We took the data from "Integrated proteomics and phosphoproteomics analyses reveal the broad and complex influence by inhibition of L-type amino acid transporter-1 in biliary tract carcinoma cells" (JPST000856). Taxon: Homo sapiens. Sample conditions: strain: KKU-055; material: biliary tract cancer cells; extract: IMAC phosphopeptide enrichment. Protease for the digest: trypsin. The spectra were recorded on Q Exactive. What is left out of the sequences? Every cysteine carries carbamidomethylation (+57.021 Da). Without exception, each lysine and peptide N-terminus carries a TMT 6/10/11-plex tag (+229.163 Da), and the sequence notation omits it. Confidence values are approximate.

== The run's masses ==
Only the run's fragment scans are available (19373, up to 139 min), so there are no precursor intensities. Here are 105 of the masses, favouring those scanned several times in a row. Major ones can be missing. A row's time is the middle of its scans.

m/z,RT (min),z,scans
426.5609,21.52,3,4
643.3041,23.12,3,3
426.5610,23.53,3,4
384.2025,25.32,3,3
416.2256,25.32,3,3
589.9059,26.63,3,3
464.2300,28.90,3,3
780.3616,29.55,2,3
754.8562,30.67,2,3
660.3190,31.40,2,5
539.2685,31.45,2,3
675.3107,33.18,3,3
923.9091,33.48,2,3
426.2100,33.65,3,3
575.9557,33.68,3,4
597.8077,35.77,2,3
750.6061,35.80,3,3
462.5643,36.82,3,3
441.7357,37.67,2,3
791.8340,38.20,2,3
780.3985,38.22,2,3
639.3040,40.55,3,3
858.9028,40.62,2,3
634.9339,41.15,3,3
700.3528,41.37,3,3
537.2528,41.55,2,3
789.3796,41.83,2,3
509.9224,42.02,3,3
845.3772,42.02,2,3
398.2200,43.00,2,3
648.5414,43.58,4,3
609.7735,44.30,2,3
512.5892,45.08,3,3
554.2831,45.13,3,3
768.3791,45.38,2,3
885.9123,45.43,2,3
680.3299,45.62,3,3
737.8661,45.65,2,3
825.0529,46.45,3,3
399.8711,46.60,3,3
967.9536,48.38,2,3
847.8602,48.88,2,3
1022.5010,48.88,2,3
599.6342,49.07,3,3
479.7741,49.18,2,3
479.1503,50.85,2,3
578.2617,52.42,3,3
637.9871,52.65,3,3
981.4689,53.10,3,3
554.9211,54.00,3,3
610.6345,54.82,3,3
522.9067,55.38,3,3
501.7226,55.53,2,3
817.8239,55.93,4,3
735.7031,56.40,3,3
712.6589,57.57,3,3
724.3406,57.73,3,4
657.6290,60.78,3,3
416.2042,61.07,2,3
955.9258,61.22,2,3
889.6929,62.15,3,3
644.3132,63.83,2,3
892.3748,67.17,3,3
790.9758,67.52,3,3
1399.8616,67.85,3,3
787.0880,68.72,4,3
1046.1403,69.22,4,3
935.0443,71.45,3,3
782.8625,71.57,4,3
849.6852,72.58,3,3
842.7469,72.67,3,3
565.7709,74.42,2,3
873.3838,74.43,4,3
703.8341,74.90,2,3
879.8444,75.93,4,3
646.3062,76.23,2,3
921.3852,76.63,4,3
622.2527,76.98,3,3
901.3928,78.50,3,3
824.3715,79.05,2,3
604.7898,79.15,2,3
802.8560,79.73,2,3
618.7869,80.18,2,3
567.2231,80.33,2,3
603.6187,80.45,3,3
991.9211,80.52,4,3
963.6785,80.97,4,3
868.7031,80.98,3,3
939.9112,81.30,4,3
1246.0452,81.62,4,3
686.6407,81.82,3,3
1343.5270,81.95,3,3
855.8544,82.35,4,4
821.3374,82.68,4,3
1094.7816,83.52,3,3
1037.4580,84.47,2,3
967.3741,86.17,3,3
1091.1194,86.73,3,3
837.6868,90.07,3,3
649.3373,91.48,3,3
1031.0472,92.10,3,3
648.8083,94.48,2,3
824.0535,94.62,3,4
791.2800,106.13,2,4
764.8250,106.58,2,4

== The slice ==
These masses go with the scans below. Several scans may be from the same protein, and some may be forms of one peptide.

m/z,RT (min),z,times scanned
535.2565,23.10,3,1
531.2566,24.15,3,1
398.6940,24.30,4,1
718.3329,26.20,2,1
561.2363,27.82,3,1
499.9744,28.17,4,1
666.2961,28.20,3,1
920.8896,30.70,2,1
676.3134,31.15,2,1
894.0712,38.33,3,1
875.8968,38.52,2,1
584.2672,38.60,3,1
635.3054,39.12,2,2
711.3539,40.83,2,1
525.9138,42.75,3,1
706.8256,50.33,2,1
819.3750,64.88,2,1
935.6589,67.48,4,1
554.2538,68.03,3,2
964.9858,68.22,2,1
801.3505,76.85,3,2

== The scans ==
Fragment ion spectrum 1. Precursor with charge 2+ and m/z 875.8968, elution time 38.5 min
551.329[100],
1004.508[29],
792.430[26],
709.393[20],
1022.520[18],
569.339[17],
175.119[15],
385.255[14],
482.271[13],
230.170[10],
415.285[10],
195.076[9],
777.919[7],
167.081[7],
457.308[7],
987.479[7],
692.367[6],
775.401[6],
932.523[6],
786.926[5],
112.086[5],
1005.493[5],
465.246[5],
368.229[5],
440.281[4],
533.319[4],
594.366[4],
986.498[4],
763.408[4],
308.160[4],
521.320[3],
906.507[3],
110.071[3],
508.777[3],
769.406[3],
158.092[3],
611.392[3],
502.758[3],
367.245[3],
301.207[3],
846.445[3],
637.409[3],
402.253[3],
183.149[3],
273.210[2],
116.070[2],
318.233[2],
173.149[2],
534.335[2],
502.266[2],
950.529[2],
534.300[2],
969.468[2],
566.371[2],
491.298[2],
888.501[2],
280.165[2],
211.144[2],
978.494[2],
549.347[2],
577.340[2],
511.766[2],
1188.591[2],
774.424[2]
Matched peaks:
m/z 175.119: y(1)
m/z 385.255: y(3)
m/z 301.207: b(1)
m/z 457.308: b(2)
m/z 594.366: b(3)
m/z 709.393: b(4)
m/z 158.092: y(1)-NH3
m/z 367.245: y(3)-H2O
m/z 368.229: y(3)-NH3
m/z 551.329: y(5)-H3PO4
m/z 763.408: y(7)-H3PO4
m/z 440.281: b(2)-NH3
m/z 577.340: b(3)-NH3
m/z 692.367: b(4)-NH3
m/z 792.430: b(5)-H3PO4
m/z 1004.508: b(7)-H3PO4
m/z 502.758: b(7)-H3PO4++
m/z 273.210: a(1)
m/z 566.371: a(3)
m/z 183.149: internal PL-CO
m/z 211.144: internal PL
m/z 110.071: immonium H
m/z 112.086: immonium R-NH3
m/z 230.170: intact tag
Assignment: ARHDT[+79.9663]PDPS[+79.9663]PLR, 0.99

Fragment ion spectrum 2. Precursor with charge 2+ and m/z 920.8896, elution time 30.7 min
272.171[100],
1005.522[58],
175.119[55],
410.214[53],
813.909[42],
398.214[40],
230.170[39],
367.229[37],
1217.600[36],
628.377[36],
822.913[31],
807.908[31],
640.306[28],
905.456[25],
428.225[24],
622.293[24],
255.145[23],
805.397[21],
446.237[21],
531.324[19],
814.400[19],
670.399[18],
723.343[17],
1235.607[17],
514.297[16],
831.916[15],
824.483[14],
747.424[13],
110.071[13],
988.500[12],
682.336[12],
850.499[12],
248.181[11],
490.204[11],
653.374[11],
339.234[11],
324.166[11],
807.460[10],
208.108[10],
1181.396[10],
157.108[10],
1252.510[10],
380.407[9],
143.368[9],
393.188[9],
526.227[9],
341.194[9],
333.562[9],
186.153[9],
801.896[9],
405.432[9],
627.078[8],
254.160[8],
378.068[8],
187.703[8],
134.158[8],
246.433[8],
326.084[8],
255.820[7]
Matched peaks:
m/z 175.119: y(1)
m/z 272.171: y(2)
m/z 367.229: b(1)
m/z 514.297: b(2)
m/z 670.399: b(3)
m/z 807.460: b(4)
m/z 157.108: y(1)-H2O
m/z 254.160: y(2)-H2O
m/z 255.145: y(2)-NH3
m/z 341.194: y(3)-H3PO4
m/z 428.225: y(4)-H3PO4
m/z 640.306: y(6)-H3PO4
m/z 653.374: b(3)-NH3
m/z 905.456: b(5)-NH3
m/z 1005.522: b(6)-H3PO4
m/z 1217.600: b(8)-H3PO4
m/z 339.234: a(1)
m/z 110.071: immonium H
m/z 230.170: intact tag
Assignment: HFRHDT[+79.9663]PDSS[+79.9663]PR, 0.98

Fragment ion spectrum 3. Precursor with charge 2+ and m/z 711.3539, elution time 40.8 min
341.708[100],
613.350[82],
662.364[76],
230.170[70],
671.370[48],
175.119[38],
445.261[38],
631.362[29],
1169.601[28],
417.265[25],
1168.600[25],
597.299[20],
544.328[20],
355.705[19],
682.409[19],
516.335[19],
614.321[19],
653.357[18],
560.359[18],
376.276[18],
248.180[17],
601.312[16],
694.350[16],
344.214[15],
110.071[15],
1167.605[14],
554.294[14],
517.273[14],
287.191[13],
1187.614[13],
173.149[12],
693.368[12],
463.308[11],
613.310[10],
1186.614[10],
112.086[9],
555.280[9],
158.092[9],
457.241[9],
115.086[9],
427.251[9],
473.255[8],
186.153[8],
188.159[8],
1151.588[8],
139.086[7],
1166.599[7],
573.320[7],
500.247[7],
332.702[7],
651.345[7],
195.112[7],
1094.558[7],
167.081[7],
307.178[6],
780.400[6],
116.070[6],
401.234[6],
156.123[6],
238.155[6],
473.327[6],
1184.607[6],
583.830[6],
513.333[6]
Matched peaks:
m/z 175.119: y(1)
m/z 517.273: y(5)
m/z 614.321: y(6)
m/z 287.191: b(1)
m/z 344.214: b(2)
m/z 445.261: b(3)
m/z 544.328: b(4)
m/z 158.092: y(1)-NH3
m/z 500.247: y(5)-NH3
m/z 597.299: y(6)-NH3
m/z 693.368: y(7)-H2O
m/z 694.350: y(7)-NH3
m/z 780.400: y(8)-H3PO4
m/z 427.251: b(3)-H2O
m/z 613.350: b(5)-H3PO4
m/z 417.265: a(3)
m/z 516.335: a(4)
m/z 662.364: parent-H3PO4++
m/z 112.086: immonium R-NH3
m/z 230.170: intact tag
Assignment: GGTVS[+79.9663]PPPGTSR, 0.99

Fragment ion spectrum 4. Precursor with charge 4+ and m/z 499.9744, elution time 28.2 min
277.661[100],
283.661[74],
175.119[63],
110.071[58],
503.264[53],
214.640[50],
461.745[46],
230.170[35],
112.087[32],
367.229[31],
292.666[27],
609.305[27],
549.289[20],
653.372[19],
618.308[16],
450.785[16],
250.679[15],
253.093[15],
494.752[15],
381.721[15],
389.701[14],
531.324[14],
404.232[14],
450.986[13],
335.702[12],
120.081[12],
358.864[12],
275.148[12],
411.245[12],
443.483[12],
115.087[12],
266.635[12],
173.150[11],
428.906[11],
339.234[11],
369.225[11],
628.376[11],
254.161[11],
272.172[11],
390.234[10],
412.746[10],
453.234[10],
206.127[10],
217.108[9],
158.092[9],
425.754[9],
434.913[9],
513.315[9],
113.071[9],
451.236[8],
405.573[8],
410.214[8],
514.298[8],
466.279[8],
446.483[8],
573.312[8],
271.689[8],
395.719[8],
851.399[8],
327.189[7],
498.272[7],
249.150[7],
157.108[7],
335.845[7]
Relative to scan 2, this peptide measures about 156.10 Da heavier. The peaks in common include scan 2's b(1), b(2) and y(1).
Matched peaks:
m/z 175.119: y(1)
m/z 214.640: y(3)++
m/z 367.229: b(1)
m/z 514.298: b(2)
m/z 335.702: b(3)++
m/z 404.232: b(4)++
m/z 461.745: b(5)++
m/z 157.108: y(1)-H2O
m/z 158.092: y(1)-NH3
m/z 411.245: y(3)-NH3
m/z 206.127: y(3)-NH3++
m/z 249.150: y(4)-H3PO4++
m/z 292.666: y(5)-H3PO4++
m/z 653.372: b(3)-NH3
m/z 327.189: b(3)-NH3++
m/z 395.719: b(4)-NH3++
m/z 453.234: b(5)-NH3++
m/z 503.264: b(6)-H3PO4++
m/z 609.305: b(8)-H3PO4++
m/z 339.234: a(1)
m/z 253.093: internal HD
m/z 254.161: internal PR
m/z 110.071: immonium H
m/z 112.087: immonium R-NH3
m/z 120.081: immonium F
m/z 230.170: intact tag
Assignment: HFRHDT[+79.9663]PDSS[+79.9663]PRR, 0.95

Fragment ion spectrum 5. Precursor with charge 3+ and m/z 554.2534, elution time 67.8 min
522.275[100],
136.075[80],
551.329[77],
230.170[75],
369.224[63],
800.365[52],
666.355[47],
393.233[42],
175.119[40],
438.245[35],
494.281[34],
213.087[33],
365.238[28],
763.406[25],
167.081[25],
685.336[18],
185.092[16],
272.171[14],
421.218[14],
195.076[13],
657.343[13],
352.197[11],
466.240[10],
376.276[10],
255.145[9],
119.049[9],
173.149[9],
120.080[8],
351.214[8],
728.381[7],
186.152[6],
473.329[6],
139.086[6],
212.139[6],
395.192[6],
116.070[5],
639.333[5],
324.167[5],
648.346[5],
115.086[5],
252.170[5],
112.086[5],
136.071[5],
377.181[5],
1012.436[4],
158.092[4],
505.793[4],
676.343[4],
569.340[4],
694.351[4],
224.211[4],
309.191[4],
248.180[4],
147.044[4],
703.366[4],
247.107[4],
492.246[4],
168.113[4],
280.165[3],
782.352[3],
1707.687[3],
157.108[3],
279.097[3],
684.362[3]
Matched peaks:
m/z 175.119: y(1)
m/z 272.171: y(2)
m/z 369.224: y(3)
m/z 393.233: b(1)
m/z 522.275: b(2)
m/z 685.336: b(3)
m/z 800.365: b(4)
m/z 1012.436: b(6)
m/z 157.108: y(1)-H2O
m/z 158.092: y(1)-NH3
m/z 255.145: y(2)-NH3
m/z 351.214: y(3)-H2O
m/z 352.197: y(3)-NH3
m/z 438.245: y(4)-H3PO4
m/z 551.329: y(5)-H3PO4
m/z 666.355: y(6)-H3PO4
m/z 763.406: y(7)-H3PO4
m/z 782.352: b(4)-H2O
m/z 365.238: a(1)
m/z 494.281: a(2)
m/z 657.343: a(3)
m/z 185.092: internal DP-CO
m/z 213.087: internal DP
m/z 279.097: internal YD
m/z 112.086: immonium R-NH3
m/z 136.075: immonium Y
m/z 230.170: intact tag
Assignment: YEYDPDIS[+79.9663]PPR, 0.99

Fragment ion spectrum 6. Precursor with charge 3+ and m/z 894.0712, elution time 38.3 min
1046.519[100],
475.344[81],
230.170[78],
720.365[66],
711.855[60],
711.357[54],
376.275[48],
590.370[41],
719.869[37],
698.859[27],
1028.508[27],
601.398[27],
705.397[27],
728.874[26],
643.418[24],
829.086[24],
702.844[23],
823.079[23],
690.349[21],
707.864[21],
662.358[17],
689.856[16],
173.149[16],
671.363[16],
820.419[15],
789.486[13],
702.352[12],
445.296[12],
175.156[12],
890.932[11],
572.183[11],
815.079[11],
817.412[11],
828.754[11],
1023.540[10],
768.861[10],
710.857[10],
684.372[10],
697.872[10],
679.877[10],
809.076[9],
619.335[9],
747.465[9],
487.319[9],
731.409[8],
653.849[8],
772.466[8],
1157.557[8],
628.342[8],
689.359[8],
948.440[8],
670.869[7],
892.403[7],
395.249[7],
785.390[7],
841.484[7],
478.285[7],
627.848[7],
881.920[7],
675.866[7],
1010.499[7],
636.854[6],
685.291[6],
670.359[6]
Matched peaks:
m/z 705.397: y(7)
m/z 820.419: y(8)
m/z 230.170: intact tag
Assignment: EDCQRFY[+79.9663]REHEDSVVSASR selected as M+1, 0.30

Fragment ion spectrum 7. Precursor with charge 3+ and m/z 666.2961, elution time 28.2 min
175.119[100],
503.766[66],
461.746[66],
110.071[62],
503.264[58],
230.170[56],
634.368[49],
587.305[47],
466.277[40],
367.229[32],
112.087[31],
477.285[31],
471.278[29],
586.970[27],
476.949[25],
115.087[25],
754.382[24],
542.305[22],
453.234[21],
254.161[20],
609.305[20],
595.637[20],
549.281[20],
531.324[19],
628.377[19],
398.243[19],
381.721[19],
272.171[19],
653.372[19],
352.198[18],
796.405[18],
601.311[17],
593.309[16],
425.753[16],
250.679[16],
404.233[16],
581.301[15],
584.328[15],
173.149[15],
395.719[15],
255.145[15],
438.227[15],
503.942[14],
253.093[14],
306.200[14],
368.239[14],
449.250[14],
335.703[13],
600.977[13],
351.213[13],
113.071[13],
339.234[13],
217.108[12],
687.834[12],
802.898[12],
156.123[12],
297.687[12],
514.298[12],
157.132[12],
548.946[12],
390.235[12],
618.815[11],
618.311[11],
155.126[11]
The same neutral mass as scan 4, at another charge and at about the same time. Shared peaks include that scan's b(1), b(2), b(3)++, b(4)++, b(5)++ and y(1).
Matched peaks:
m/z 175.119: y(1)
m/z 367.229: b(1)
m/z 514.298: b(2)
m/z 335.703: b(3)++
m/z 404.233: b(4)++
m/z 461.746: b(5)++
m/z 584.328: y(5)-H3PO4
m/z 796.405: y(7)-H3PO4
m/z 653.372: b(3)-NH3
m/z 395.719: b(4)-NH3++
m/z 453.234: b(5)-NH3++
m/z 503.264: b(6)-H3PO4++
m/z 609.305: b(8)-H3PO4++
m/z 339.234: a(1)
m/z 110.071: immonium H
m/z 112.087: immonium R-NH3
m/z 230.170: intact tag
m/z 503.766: b(6)-H3PO4++ 13C
Assignment: HFRHDT[+79.9663]PDSS[+79.9663]PRR, 0.65; alternatively HFRHDT[+79.9663]PDS[+79.9663]SPRR, 0.35
Localization is not certain.

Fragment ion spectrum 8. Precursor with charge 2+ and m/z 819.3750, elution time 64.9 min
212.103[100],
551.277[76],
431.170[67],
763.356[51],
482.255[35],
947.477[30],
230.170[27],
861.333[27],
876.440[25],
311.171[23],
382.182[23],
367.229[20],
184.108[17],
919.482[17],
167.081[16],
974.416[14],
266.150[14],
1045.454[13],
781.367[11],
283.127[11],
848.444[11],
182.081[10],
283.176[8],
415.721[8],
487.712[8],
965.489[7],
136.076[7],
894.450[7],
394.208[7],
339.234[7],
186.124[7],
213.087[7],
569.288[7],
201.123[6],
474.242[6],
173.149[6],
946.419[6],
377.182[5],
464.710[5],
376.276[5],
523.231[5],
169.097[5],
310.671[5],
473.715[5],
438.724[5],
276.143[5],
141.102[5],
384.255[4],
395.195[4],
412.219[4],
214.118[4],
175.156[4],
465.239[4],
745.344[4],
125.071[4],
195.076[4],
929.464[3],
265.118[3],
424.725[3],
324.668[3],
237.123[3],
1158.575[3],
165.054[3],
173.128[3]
Matched peaks:
m/z 182.081: y(1)
m/z 283.127: y(2)
m/z 367.229: b(1)
m/z 482.255: b(2)
m/z 861.333: b(5)
m/z 974.416: b(6)
m/z 487.712: b(6)++
m/z 1045.454: b(7)
m/z 523.231: b(7)++
m/z 265.118: y(2)-H2O
m/z 551.277: b(3)-H3PO4
m/z 763.356: b(5)-H3PO4
m/z 876.440: b(6)-H3PO4
m/z 438.724: b(6)-H3PO4++
m/z 947.477: b(7)-H3PO4
m/z 474.242: b(7)-H3PO4++
m/z 1158.575: b(9)-H3PO4
m/z 339.234: a(1)
m/z 946.419: a(6)
m/z 141.102: internal AP-CO
m/z 169.097: internal AP
m/z 173.128: internal VT-CO
m/z 184.108: internal PN-CO
m/z 186.124: internal NV-CO
m/z 201.123: internal VT
m/z 212.103: internal PN
m/z 213.087: internal PD
m/z 214.118: internal NV
m/z 311.171: internal PNV
m/z 412.219: internal PNVT
m/z 136.076: immonium Y
m/z 230.170: intact tag
Assignment: HDS[+79.9663]PDLAPNVTY, 0.99

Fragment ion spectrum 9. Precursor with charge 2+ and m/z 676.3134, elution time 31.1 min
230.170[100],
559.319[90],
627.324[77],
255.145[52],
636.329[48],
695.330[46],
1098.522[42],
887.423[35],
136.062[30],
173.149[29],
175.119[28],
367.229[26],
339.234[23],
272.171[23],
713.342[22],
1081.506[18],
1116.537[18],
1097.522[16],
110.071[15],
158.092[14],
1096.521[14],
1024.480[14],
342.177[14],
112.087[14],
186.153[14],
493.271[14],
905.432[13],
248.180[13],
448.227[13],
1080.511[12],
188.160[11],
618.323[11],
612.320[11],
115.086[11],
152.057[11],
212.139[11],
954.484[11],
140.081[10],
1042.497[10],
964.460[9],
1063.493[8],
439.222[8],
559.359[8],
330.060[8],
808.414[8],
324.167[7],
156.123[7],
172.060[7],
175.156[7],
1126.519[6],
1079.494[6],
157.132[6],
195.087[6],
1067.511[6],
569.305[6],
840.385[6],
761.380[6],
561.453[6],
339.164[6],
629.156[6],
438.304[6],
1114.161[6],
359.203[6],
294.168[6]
Matched peaks:
m/z 175.119: y(1)
m/z 272.171: y(2)
m/z 359.203: y(3)
m/z 559.319: y(5)
m/z 761.380: y(7)
m/z 367.229: b(1)
m/z 158.092: y(1)-NH3
m/z 255.145: y(2)-NH3
m/z 342.177: y(3)-NH3
m/z 887.423: y(9)-H3PO4
m/z 493.271: b(3)-H3PO4
m/z 695.330: b(5)-H3PO4
m/z 808.414: b(6)-H3PO4
m/z 448.227: b(7)-H3PO4++
m/z 339.234: a(1)
m/z 627.324: parent-H3PO4++
m/z 110.071: immonium H
m/z 112.087: immonium R-NH3
m/z 230.170: intact tag
Assignment: HGS[+79.9663]SDISSPR, 0.95

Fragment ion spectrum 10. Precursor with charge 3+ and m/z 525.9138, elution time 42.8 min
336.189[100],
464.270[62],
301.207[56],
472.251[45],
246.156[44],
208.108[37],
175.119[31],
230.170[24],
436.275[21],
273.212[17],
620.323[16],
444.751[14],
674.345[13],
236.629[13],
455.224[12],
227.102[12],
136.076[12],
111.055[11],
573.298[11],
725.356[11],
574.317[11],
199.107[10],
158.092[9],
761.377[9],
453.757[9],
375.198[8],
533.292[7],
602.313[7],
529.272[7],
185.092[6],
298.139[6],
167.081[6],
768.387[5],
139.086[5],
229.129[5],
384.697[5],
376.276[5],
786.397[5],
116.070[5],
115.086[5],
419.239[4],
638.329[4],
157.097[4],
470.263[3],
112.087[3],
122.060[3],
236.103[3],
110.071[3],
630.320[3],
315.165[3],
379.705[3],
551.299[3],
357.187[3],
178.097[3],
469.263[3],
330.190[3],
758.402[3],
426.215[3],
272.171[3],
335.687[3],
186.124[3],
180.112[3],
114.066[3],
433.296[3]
Matched peaks:
m/z 175.119: y(1)
m/z 246.156: y(2)
m/z 375.198: y(3)
m/z 472.251: y(4)
m/z 236.629: y(4)++
m/z 573.298: y(5)
m/z 674.345: y(6)
m/z 761.377: y(7)
m/z 301.207: b(1)
m/z 464.270: b(2)
m/z 551.299: b(3)
m/z 158.092: y(1)-NH3
m/z 229.129: y(2)-NH3
m/z 357.187: y(3)-H2O
m/z 455.224: y(4)-NH3
m/z 533.292: b(3)-H2O
m/z 620.323: b(4)-H3PO4
m/z 273.212: a(1)
m/z 436.275: a(2)
m/z 157.097: internal PS-CO
m/z 167.081: internal PS-H2O
m/z 185.092: internal PS
m/z 199.107: internal TP
m/z 227.102: internal PE
m/z 298.139: internal PEA
m/z 112.087: immonium R-NH3
m/z 136.076: immonium Y
m/z 230.170: intact tag
Assignment: AYSS[+79.9663]PSTTPEAR, 0.85; alternatively AYSSPS[+79.9663]TTPEAR, 0.10
Localization is not certain.

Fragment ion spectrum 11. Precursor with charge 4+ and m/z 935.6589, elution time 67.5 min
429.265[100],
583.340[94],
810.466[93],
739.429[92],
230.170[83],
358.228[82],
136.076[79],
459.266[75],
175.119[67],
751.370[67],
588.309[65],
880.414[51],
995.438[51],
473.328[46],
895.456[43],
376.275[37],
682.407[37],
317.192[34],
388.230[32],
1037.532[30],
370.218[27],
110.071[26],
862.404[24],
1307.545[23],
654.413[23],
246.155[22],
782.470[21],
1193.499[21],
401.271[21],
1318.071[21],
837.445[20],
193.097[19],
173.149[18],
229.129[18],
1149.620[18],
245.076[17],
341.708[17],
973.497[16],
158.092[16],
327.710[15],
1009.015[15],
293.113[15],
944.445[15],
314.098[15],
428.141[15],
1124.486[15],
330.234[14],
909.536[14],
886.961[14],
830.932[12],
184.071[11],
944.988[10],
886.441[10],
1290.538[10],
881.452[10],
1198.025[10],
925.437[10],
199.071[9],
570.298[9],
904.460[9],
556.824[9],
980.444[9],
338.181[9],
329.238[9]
Matched peaks:
m/z 175.119: y(1)
m/z 246.155: y(2)
m/z 317.192: y(3)
m/z 388.230: y(4)
m/z 459.266: y(5)
m/z 588.309: y(6)
m/z 751.370: y(7)
m/z 880.414: y(8)
m/z 995.438: y(9)
m/z 1124.486: y(10)
m/z 358.228: b(1)
m/z 429.265: b(2)
m/z 583.340: b(4)
m/z 682.407: b(5)
m/z 739.429: b(6)
m/z 810.466: b(7)
m/z 909.536: b(8)
m/z 944.445: b(17)++
m/z 158.092: y(1)-NH3
m/z 229.129: y(2)-NH3
m/z 370.218: y(4)-H2O
m/z 570.298: y(6)-H2O
m/z 862.404: y(8)-H2O
m/z 1193.499: y(11)-H3PO4
m/z 1307.545: y(12)-H3PO4
m/z 1198.025: y(22)-H3PO4++
m/z 1149.620: b(12)-H3PO4
m/z 830.932: b(16)-H3PO4++
m/z 895.456: b(17)-H3PO4++
m/z 944.988: b(18)-H3PO4++
m/z 973.497: b(19)-H3PO4++
m/z 1009.015: b(20)-H3PO4++
m/z 1037.532: b(21)-H3PO4++
m/z 330.234: a(1)
m/z 401.271: a(2)
m/z 654.413: a(5)
m/z 782.470: a(7)
m/z 245.076: internal ED
m/z 293.113: internal EY
m/z 136.076: immonium Y
m/z 230.170: intact tag
Assignment: QAPGVGAVGGGS[+79.9663]PEREEVGAGYNS[+79.9663]EDEYEAAAAR, 0.99

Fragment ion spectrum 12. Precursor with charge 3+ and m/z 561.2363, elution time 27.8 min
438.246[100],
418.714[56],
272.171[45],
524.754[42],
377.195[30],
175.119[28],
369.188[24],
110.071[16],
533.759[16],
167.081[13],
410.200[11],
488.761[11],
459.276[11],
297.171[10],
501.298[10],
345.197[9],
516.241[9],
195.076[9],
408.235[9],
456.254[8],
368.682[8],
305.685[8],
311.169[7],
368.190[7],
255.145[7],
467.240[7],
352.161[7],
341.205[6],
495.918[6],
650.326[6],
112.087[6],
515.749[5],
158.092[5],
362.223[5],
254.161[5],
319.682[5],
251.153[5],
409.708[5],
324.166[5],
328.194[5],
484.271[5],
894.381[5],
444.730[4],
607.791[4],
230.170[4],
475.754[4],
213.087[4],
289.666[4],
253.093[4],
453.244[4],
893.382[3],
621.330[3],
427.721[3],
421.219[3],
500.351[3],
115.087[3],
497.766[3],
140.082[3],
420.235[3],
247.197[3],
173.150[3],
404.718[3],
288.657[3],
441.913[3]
Matched peaks:
m/z 175.119: y(1)
m/z 272.171: y(2)
m/z 345.197: b(1)
m/z 501.298: b(2)
m/z 251.153: b(2)++
m/z 319.682: b(3)++
m/z 377.195: b(4)++
m/z 158.092: y(1)-NH3
m/z 254.161: y(2)-H2O
m/z 255.145: y(2)-NH3
m/z 438.246: y(4)-H3PO4
m/z 650.326: y(6)-H3PO4
m/z 484.271: b(2)-NH3
m/z 621.330: b(3)-NH3
m/z 311.169: b(3)-NH3++
m/z 368.190: b(4)-H2O++
m/z 368.682: b(4)-NH3++
m/z 418.714: b(5)-H3PO4++
m/z 467.240: b(6)-H3PO4++
m/z 524.754: b(7)-H3PO4++
m/z 213.087: internal PD
m/z 253.093: internal HD
m/z 110.071: immonium H
m/z 112.087: immonium R-NH3
m/z 230.170: intact tag
Assignment: DRHDT[+79.9663]PDPS[+79.9663]PR, 0.99

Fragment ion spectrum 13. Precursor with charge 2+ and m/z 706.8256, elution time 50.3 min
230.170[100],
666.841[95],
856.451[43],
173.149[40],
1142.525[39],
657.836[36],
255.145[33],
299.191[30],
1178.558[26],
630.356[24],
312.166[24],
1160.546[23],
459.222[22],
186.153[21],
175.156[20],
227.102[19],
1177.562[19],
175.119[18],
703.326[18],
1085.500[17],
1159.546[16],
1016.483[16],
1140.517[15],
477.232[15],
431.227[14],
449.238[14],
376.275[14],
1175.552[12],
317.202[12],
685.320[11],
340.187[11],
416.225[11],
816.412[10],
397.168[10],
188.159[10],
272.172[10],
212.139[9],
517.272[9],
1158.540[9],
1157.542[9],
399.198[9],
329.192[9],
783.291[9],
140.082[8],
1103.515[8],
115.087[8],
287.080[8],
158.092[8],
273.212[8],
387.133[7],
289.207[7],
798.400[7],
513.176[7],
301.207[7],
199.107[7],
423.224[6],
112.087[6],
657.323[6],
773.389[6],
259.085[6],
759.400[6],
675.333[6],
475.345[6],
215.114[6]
Matched peaks:
m/z 175.119: y(1)
m/z 272.172: y(2)
m/z 329.192: y(3)
m/z 416.225: y(4)
m/z 517.272: y(5)
m/z 630.356: y(6)
m/z 759.400: y(7)
m/z 856.451: y(8)
m/z 1016.483: y(9)
m/z 397.168: b(1)
m/z 783.291: b(4)
m/z 158.092: y(1)-NH3
m/z 255.145: y(2)-NH3
m/z 312.166: y(3)-NH3
m/z 399.198: y(4)-NH3
m/z 459.222: b(2)-H3PO4
m/z 685.320: b(4)-H3PO4
m/z 798.400: b(5)-H3PO4
m/z 657.836: parent-H3PO4++
m/z 340.187: internal PEL
m/z 387.133: internal CPE
m/z 112.087: immonium R-NH3
m/z 230.170: intact tag
Assignment: S[+79.9663]CPELTSGPR, 0.99

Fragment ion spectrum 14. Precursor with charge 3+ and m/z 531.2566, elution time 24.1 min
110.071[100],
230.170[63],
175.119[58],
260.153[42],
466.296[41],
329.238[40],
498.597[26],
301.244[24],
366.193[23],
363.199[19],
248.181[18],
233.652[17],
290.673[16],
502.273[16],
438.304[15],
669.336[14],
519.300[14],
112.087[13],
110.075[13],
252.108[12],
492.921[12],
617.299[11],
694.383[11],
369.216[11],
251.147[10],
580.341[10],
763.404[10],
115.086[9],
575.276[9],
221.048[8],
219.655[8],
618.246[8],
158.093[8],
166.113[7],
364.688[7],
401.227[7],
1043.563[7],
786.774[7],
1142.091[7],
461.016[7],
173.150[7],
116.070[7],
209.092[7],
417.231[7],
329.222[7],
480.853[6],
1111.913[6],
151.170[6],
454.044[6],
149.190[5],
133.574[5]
Matched peaks:
m/z 175.119: y(1)
m/z 166.113: y(2)++
m/z 519.300: y(4)
m/z 260.153: y(4)++
m/z 366.193: y(6)++
m/z 329.238: b(1)
m/z 466.296: b(2)
m/z 233.652: b(2)++
m/z 580.341: b(3)
m/z 290.673: b(3)++
m/z 694.383: b(4)
m/z 158.093: y(1)-NH3
m/z 401.227: y(3)-NH3
m/z 502.273: y(4)-NH3
m/z 251.147: y(4)-H2O++
m/z 617.299: y(5)-NH3
m/z 763.404: b(5)-H3PO4
m/z 301.244: a(1)
m/z 438.304: a(2)
m/z 498.597: parent-H3PO4+++
m/z 252.108: internal HN
m/z 110.071: immonium H
m/z 112.087: immonium R-NH3
m/z 230.170: intact tag
Assignment: VHNNS[+79.9663]PDTSRR, 0.99

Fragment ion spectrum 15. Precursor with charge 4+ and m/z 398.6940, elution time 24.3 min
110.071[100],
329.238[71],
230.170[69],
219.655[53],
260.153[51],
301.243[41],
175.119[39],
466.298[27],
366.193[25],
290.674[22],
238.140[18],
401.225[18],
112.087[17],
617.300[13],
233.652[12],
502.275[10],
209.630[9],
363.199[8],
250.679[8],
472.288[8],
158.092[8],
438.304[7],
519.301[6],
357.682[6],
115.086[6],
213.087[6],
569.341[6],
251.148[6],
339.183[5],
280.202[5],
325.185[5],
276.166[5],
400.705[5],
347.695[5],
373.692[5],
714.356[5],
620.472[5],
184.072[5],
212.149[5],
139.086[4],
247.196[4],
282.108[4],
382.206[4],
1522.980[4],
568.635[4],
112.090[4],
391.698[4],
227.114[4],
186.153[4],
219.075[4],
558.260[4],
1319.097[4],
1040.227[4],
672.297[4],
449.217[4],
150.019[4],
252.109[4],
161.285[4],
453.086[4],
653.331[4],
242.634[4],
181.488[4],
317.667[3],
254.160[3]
Same neutral mass as scan 14, in a different charge state and at about the same time. Recurring here: that scan's b(1), b(2), b(2)++, b(3)++, y(1), y(4), y(4)++ and y(6)++.
Matched peaks:
m/z 175.119: y(1)
m/z 209.630: y(3)++
m/z 519.301: y(4)
m/z 260.153: y(4)++
m/z 317.667: y(5)++
m/z 366.193: y(6)++
m/z 329.238: b(1)
m/z 466.298: b(2)
m/z 233.652: b(2)++
m/z 290.674: b(3)++
m/z 347.695: b(4)++
m/z 158.092: y(1)-NH3
m/z 401.225: y(3)-NH3
m/z 502.275: y(4)-NH3
m/z 251.148: y(4)-H2O++
m/z 617.300: y(5)-NH3
m/z 714.356: y(6)-NH3
m/z 357.682: y(6)-NH3++
m/z 400.705: y(7)-H3PO4++
m/z 339.183: b(4)-NH3++
m/z 382.206: b(5)-H3PO4++
m/z 301.243: a(1)
m/z 438.304: a(2)
m/z 213.087: internal PD
m/z 252.109: internal HN
m/z 110.071: immonium H
m/z 112.087: immonium R-NH3
m/z 230.170: intact tag
Assignment: VHNNS[+79.9663]PDTSRR, 0.99

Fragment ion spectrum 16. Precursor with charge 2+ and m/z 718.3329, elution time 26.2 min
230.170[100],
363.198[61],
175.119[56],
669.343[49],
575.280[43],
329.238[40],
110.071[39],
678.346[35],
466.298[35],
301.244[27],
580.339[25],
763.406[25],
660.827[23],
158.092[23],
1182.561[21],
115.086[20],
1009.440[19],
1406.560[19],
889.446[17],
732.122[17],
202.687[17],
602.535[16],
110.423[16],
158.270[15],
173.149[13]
Compared with scan 15, the neutral mass is about 156.10 Da lighter. Shared peaks include that scan's b(1), b(2) and y(1). Shifted by that mass: that scan's y(4) to 363.198 (y(3) here).
Matched peaks:
m/z 175.119: y(1)
m/z 363.198: y(3)
m/z 575.280: y(5)
m/z 329.238: b(1)
m/z 466.298: b(2)
m/z 580.339: b(3)
m/z 158.092: y(1)-NH3
m/z 1009.440: y(9)-H3PO4
m/z 763.406: b(5)-H3PO4
m/z 301.244: a(1)
m/z 669.343: parent-H3PO4++
m/z 110.071: immonium H
m/z 230.170: intact tag
Assignment: VHNNS[+79.9663]PDTSR, 0.99

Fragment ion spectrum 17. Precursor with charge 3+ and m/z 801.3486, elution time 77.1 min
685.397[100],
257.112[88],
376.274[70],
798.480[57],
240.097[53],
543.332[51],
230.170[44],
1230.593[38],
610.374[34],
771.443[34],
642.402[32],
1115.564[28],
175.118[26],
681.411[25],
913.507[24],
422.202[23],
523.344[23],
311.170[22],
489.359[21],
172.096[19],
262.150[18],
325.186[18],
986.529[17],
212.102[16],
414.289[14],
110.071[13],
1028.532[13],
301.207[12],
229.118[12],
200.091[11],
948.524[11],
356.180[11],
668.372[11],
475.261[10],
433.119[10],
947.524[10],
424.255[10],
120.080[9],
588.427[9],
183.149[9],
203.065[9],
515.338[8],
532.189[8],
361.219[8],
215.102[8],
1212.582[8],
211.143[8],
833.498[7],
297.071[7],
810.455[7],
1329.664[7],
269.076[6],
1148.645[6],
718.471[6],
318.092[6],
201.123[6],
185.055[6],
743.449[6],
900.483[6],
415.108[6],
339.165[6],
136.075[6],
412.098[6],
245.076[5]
Matched peaks:
m/z 376.274: y(1)
m/z 523.344: y(2)
m/z 610.374: y(3)
m/z 681.411: y(4)
m/z 810.455: y(5)
m/z 301.207: b(1)
m/z 414.289: b(2)
m/z 543.332: b(3)
m/z 642.402: b(4)
m/z 771.443: b(5)
m/z 900.483: b(6)
m/z 515.338: a(3)
m/z 743.449: a(5)
m/z 120.080: immonium F
m/z 230.170: intact tag
Assignment: ALEVEES[+79.9663]NS[+79.9663]EDEASFK, 0.90

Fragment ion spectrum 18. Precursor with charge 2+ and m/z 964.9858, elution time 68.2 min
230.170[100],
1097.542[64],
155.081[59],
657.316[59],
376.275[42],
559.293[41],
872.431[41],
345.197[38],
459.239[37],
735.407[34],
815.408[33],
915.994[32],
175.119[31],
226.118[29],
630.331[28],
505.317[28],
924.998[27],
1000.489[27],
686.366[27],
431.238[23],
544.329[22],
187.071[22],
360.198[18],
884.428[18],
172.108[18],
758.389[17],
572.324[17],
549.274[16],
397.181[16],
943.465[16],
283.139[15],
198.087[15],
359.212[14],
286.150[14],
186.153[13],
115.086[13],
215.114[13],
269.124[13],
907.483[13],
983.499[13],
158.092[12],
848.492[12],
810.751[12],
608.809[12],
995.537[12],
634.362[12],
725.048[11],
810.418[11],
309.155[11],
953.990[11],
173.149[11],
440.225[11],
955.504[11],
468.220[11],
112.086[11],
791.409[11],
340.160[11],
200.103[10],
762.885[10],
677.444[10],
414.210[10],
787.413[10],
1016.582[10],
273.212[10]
Matched peaks:
m/z 376.275: y(1)
m/z 505.317: y(2)
m/z 634.362: y(3)
m/z 735.407: y(4)
m/z 848.492: y(5)
m/z 345.197: b(1)
m/z 459.239: b(2)
m/z 572.324: b(3)
m/z 686.366: b(4)
m/z 815.408: b(5)
m/z 1016.582: y(7)-H3PO4
m/z 549.274: y(7)-NH3++
m/z 630.331: y(9)-H3PO4++
m/z 884.428: b(6)-H3PO4
m/z 983.499: b(7)-H3PO4
m/z 544.329: a(3)
m/z 787.413: a(5)
m/z 915.994: parent-H3PO4++
m/z 230.170: intact tag
Assignment: DNLNES[+79.9663]VITEEK, 0.99

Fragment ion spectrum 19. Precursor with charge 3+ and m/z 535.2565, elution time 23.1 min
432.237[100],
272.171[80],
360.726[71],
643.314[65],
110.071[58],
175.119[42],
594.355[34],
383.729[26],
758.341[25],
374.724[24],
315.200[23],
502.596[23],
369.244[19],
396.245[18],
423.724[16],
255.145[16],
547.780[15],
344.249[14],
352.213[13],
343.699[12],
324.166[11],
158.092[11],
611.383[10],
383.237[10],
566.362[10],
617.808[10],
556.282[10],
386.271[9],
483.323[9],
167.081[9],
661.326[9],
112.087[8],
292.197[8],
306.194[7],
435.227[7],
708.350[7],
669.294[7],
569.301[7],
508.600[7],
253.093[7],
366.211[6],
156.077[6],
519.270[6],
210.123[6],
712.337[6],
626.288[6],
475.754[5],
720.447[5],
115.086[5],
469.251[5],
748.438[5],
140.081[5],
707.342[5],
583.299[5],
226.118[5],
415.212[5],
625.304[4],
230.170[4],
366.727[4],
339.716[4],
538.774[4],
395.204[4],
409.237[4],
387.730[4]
Matched peaks:
m/z 175.119: y(1)
m/z 272.171: y(2)
m/z 386.271: b(1)
m/z 483.323: b(2)
m/z 611.383: b(3)
m/z 306.194: b(3)++
m/z 748.438: b(4)
m/z 374.724: b(4)++
m/z 432.237: b(5)++
m/z 158.092: y(1)-NH3
m/z 255.145: y(2)-NH3
m/z 469.251: y(5)-H2O
m/z 556.282: y(6)-H2O
m/z 643.314: y(7)-H3PO4
m/z 758.341: y(8)-H3PO4
m/z 594.355: b(3)-NH3
m/z 366.211: b(4)-NH3++
m/z 423.724: b(5)-NH3++
m/z 538.774: b(8)-H3PO4++
m/z 617.808: b(10)-H3PO4++
m/z 720.447: a(4)
m/z 502.596: parent-H3PO4+++
m/z 226.118: internal PQ
m/z 253.093: internal HN[+0.9840]
m/z 110.071: immonium H
m/z 112.087: immonium R-NH3
m/z 230.170: intact tag
Assignment: RPQHN[+0.9840]S[+79.9663]SGASPR, 0.70

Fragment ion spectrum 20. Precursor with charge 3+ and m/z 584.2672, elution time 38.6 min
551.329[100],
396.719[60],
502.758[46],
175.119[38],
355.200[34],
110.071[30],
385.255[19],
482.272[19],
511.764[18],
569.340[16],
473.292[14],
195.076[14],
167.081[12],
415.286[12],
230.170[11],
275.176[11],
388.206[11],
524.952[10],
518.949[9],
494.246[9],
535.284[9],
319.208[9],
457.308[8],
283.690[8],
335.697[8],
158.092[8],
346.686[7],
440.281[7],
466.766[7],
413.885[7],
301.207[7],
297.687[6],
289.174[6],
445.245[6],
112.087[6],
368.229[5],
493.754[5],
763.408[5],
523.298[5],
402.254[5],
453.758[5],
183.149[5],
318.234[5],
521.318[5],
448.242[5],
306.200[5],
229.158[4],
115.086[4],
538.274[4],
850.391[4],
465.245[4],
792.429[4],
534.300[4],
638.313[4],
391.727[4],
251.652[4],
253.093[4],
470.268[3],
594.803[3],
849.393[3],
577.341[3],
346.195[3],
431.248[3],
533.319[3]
The same neutral mass as scan 1, in a different charge state and at about the same time. The peaks in common include scan 1's b(1), b(2), y(1) and y(3).
Matched peaks:
m/z 175.119: y(1)
m/z 385.255: y(3)
m/z 301.207: b(1)
m/z 457.308: b(2)
m/z 229.158: b(2)++
m/z 297.687: b(3)++
m/z 355.200: b(4)++
m/z 158.092: y(1)-NH3
m/z 368.229: y(3)-NH3
m/z 551.329: y(5)-H3PO4
m/z 763.408: y(7)-H3PO4
m/z 440.281: b(2)-NH3
m/z 577.341: b(3)-NH3
m/z 289.174: b(3)-NH3++
m/z 346.195: b(4)-H2O++
m/z 346.686: b(4)-NH3++
m/z 792.429: b(5)-H3PO4
m/z 396.719: b(5)-H3PO4++
m/z 445.245: b(6)-H3PO4++
m/z 502.758: b(7)-H3PO4++
m/z 253.093: internal HD
m/z 110.071: immonium H
m/z 112.087: immonium R-NH3
m/z 230.170: intact tag
Assignment: ARHDT[+79.9663]PDPS[+79.9663]PLR, 0.99

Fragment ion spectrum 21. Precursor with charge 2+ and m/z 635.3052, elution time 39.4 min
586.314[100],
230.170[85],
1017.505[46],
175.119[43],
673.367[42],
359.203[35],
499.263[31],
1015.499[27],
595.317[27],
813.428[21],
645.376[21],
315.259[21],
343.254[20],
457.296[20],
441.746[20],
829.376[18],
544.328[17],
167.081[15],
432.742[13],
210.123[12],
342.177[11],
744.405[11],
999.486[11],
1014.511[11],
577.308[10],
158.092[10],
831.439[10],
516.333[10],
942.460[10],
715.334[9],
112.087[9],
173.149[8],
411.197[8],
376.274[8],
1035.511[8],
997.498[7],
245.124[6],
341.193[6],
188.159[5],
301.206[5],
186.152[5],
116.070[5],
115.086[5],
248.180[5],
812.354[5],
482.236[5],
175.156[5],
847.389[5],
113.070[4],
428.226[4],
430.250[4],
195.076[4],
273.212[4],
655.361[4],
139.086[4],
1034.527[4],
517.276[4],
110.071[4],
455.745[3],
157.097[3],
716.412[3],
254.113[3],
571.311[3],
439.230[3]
Matched peaks:
m/z 175.119: y(1)
m/z 359.203: y(3)
m/z 343.254: b(1)
m/z 457.296: b(2)
m/z 544.328: b(3)
m/z 673.367: b(4)
m/z 744.405: b(5)
m/z 158.092: y(1)-NH3
m/z 245.124: y(2)-NH3
m/z 341.193: y(3)-H2O
m/z 342.177: y(3)-NH3
m/z 428.226: y(4)-H3PO4
m/z 499.263: y(5)-H3PO4
m/z 715.334: y(7)-H3PO4
m/z 829.376: y(8)-H3PO4
m/z 655.361: b(4)-H2O
m/z 813.428: b(6)-H3PO4
m/z 315.259: a(1)
m/z 516.333: a(3)
m/z 645.376: a(4)
m/z 716.412: a(5)
m/z 586.314: parent-H3PO4++
m/z 112.087: immonium R-NH3
m/z 230.170: intact tag
Assignment: LNSEAS[+79.9663]PSR, 0.99

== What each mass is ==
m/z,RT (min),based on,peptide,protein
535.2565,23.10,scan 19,RPQHN[+0.9840]S[+79.9663]SGASPR (uncertain),"BUD13, if the peptide is right"
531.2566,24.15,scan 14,VHNNS[+79.9663]PDTSRR,BUD13
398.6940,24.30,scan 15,VHNNS[+79.9663]PDTSRR,BUD13
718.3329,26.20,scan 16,VHNNS[+79.9663]PDTSR,BUD13
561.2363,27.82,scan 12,DRHDT[+79.9663]PDPS[+79.9663]PR,BUD13
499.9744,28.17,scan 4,HFRHDT[+79.9663]PDSS[+79.9663]PRR,BUD13
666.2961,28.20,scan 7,HFRHDT[+79.9663]PDSS[+79.9663]PRR (site uncertain),BUD13
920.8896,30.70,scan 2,HFRHDT[+79.9663]PDSS[+79.9663]PR,BUD13
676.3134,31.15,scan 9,HGS[+79.9663]SDISSPR,BUD13
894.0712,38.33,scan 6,EDCQRFY[+79.9663]REHEDSVVSASR selected as M+1 (only a guess),-
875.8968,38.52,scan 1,ARHDT[+79.9663]PDPS[+79.9663]PLR,BUD13
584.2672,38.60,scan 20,ARHDT[+79.9663]PDPS[+79.9663]PLR,BUD13
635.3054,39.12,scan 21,LNSEAS[+79.9663]PSR,CHAF1A
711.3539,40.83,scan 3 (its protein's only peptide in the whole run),GGTVS[+79.9663]PPPGTSR,MAP3K11 (rests on one peptide)
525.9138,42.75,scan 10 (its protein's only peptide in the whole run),AYSS[+79.9663]PSTTPEAR (site uncertain),SAMD4A (rests on one peptide)
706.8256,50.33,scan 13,S[+79.9663]CPELTSGPR,CHAF1A
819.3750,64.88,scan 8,HDS[+79.9663]PDLAPNVTY,BUD13
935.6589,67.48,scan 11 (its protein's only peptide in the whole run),QAPGVGAVGGGS[+79.9663]PEREEVGAGYNS[+79.9663]EDEYEAAAAR,OTUD5 (rests on one peptide)
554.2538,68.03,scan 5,YEYDPDIS[+79.9663]PPR,BUD13
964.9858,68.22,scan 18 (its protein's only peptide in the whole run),DNLNES[+79.9663]VITEEK,DNAAF2 (rests on one peptide)
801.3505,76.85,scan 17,ALEVEES[+79.9663]NS[+79.9663]EDEASFK,MLLT1

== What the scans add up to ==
- Scans 1, 2, 4, 5, 7, 8, 9, 12, 14, 15, 16 and 20: 9 peptides of BUD13 homolog (BUD13, Q9BRD0). These scans cover residues 118-130, 143-153, 155-166, 233-242, 244-254, 269-280 and 318-328 of its 619 residues. Scan 19 may belong here too.
- Scans 13 and 21: 2 peptides of Chromatin assembly factor 1 subunit A (CHAF1A, Q13111). These scans cover residues 136-144 and 206-215 of its 956 residues.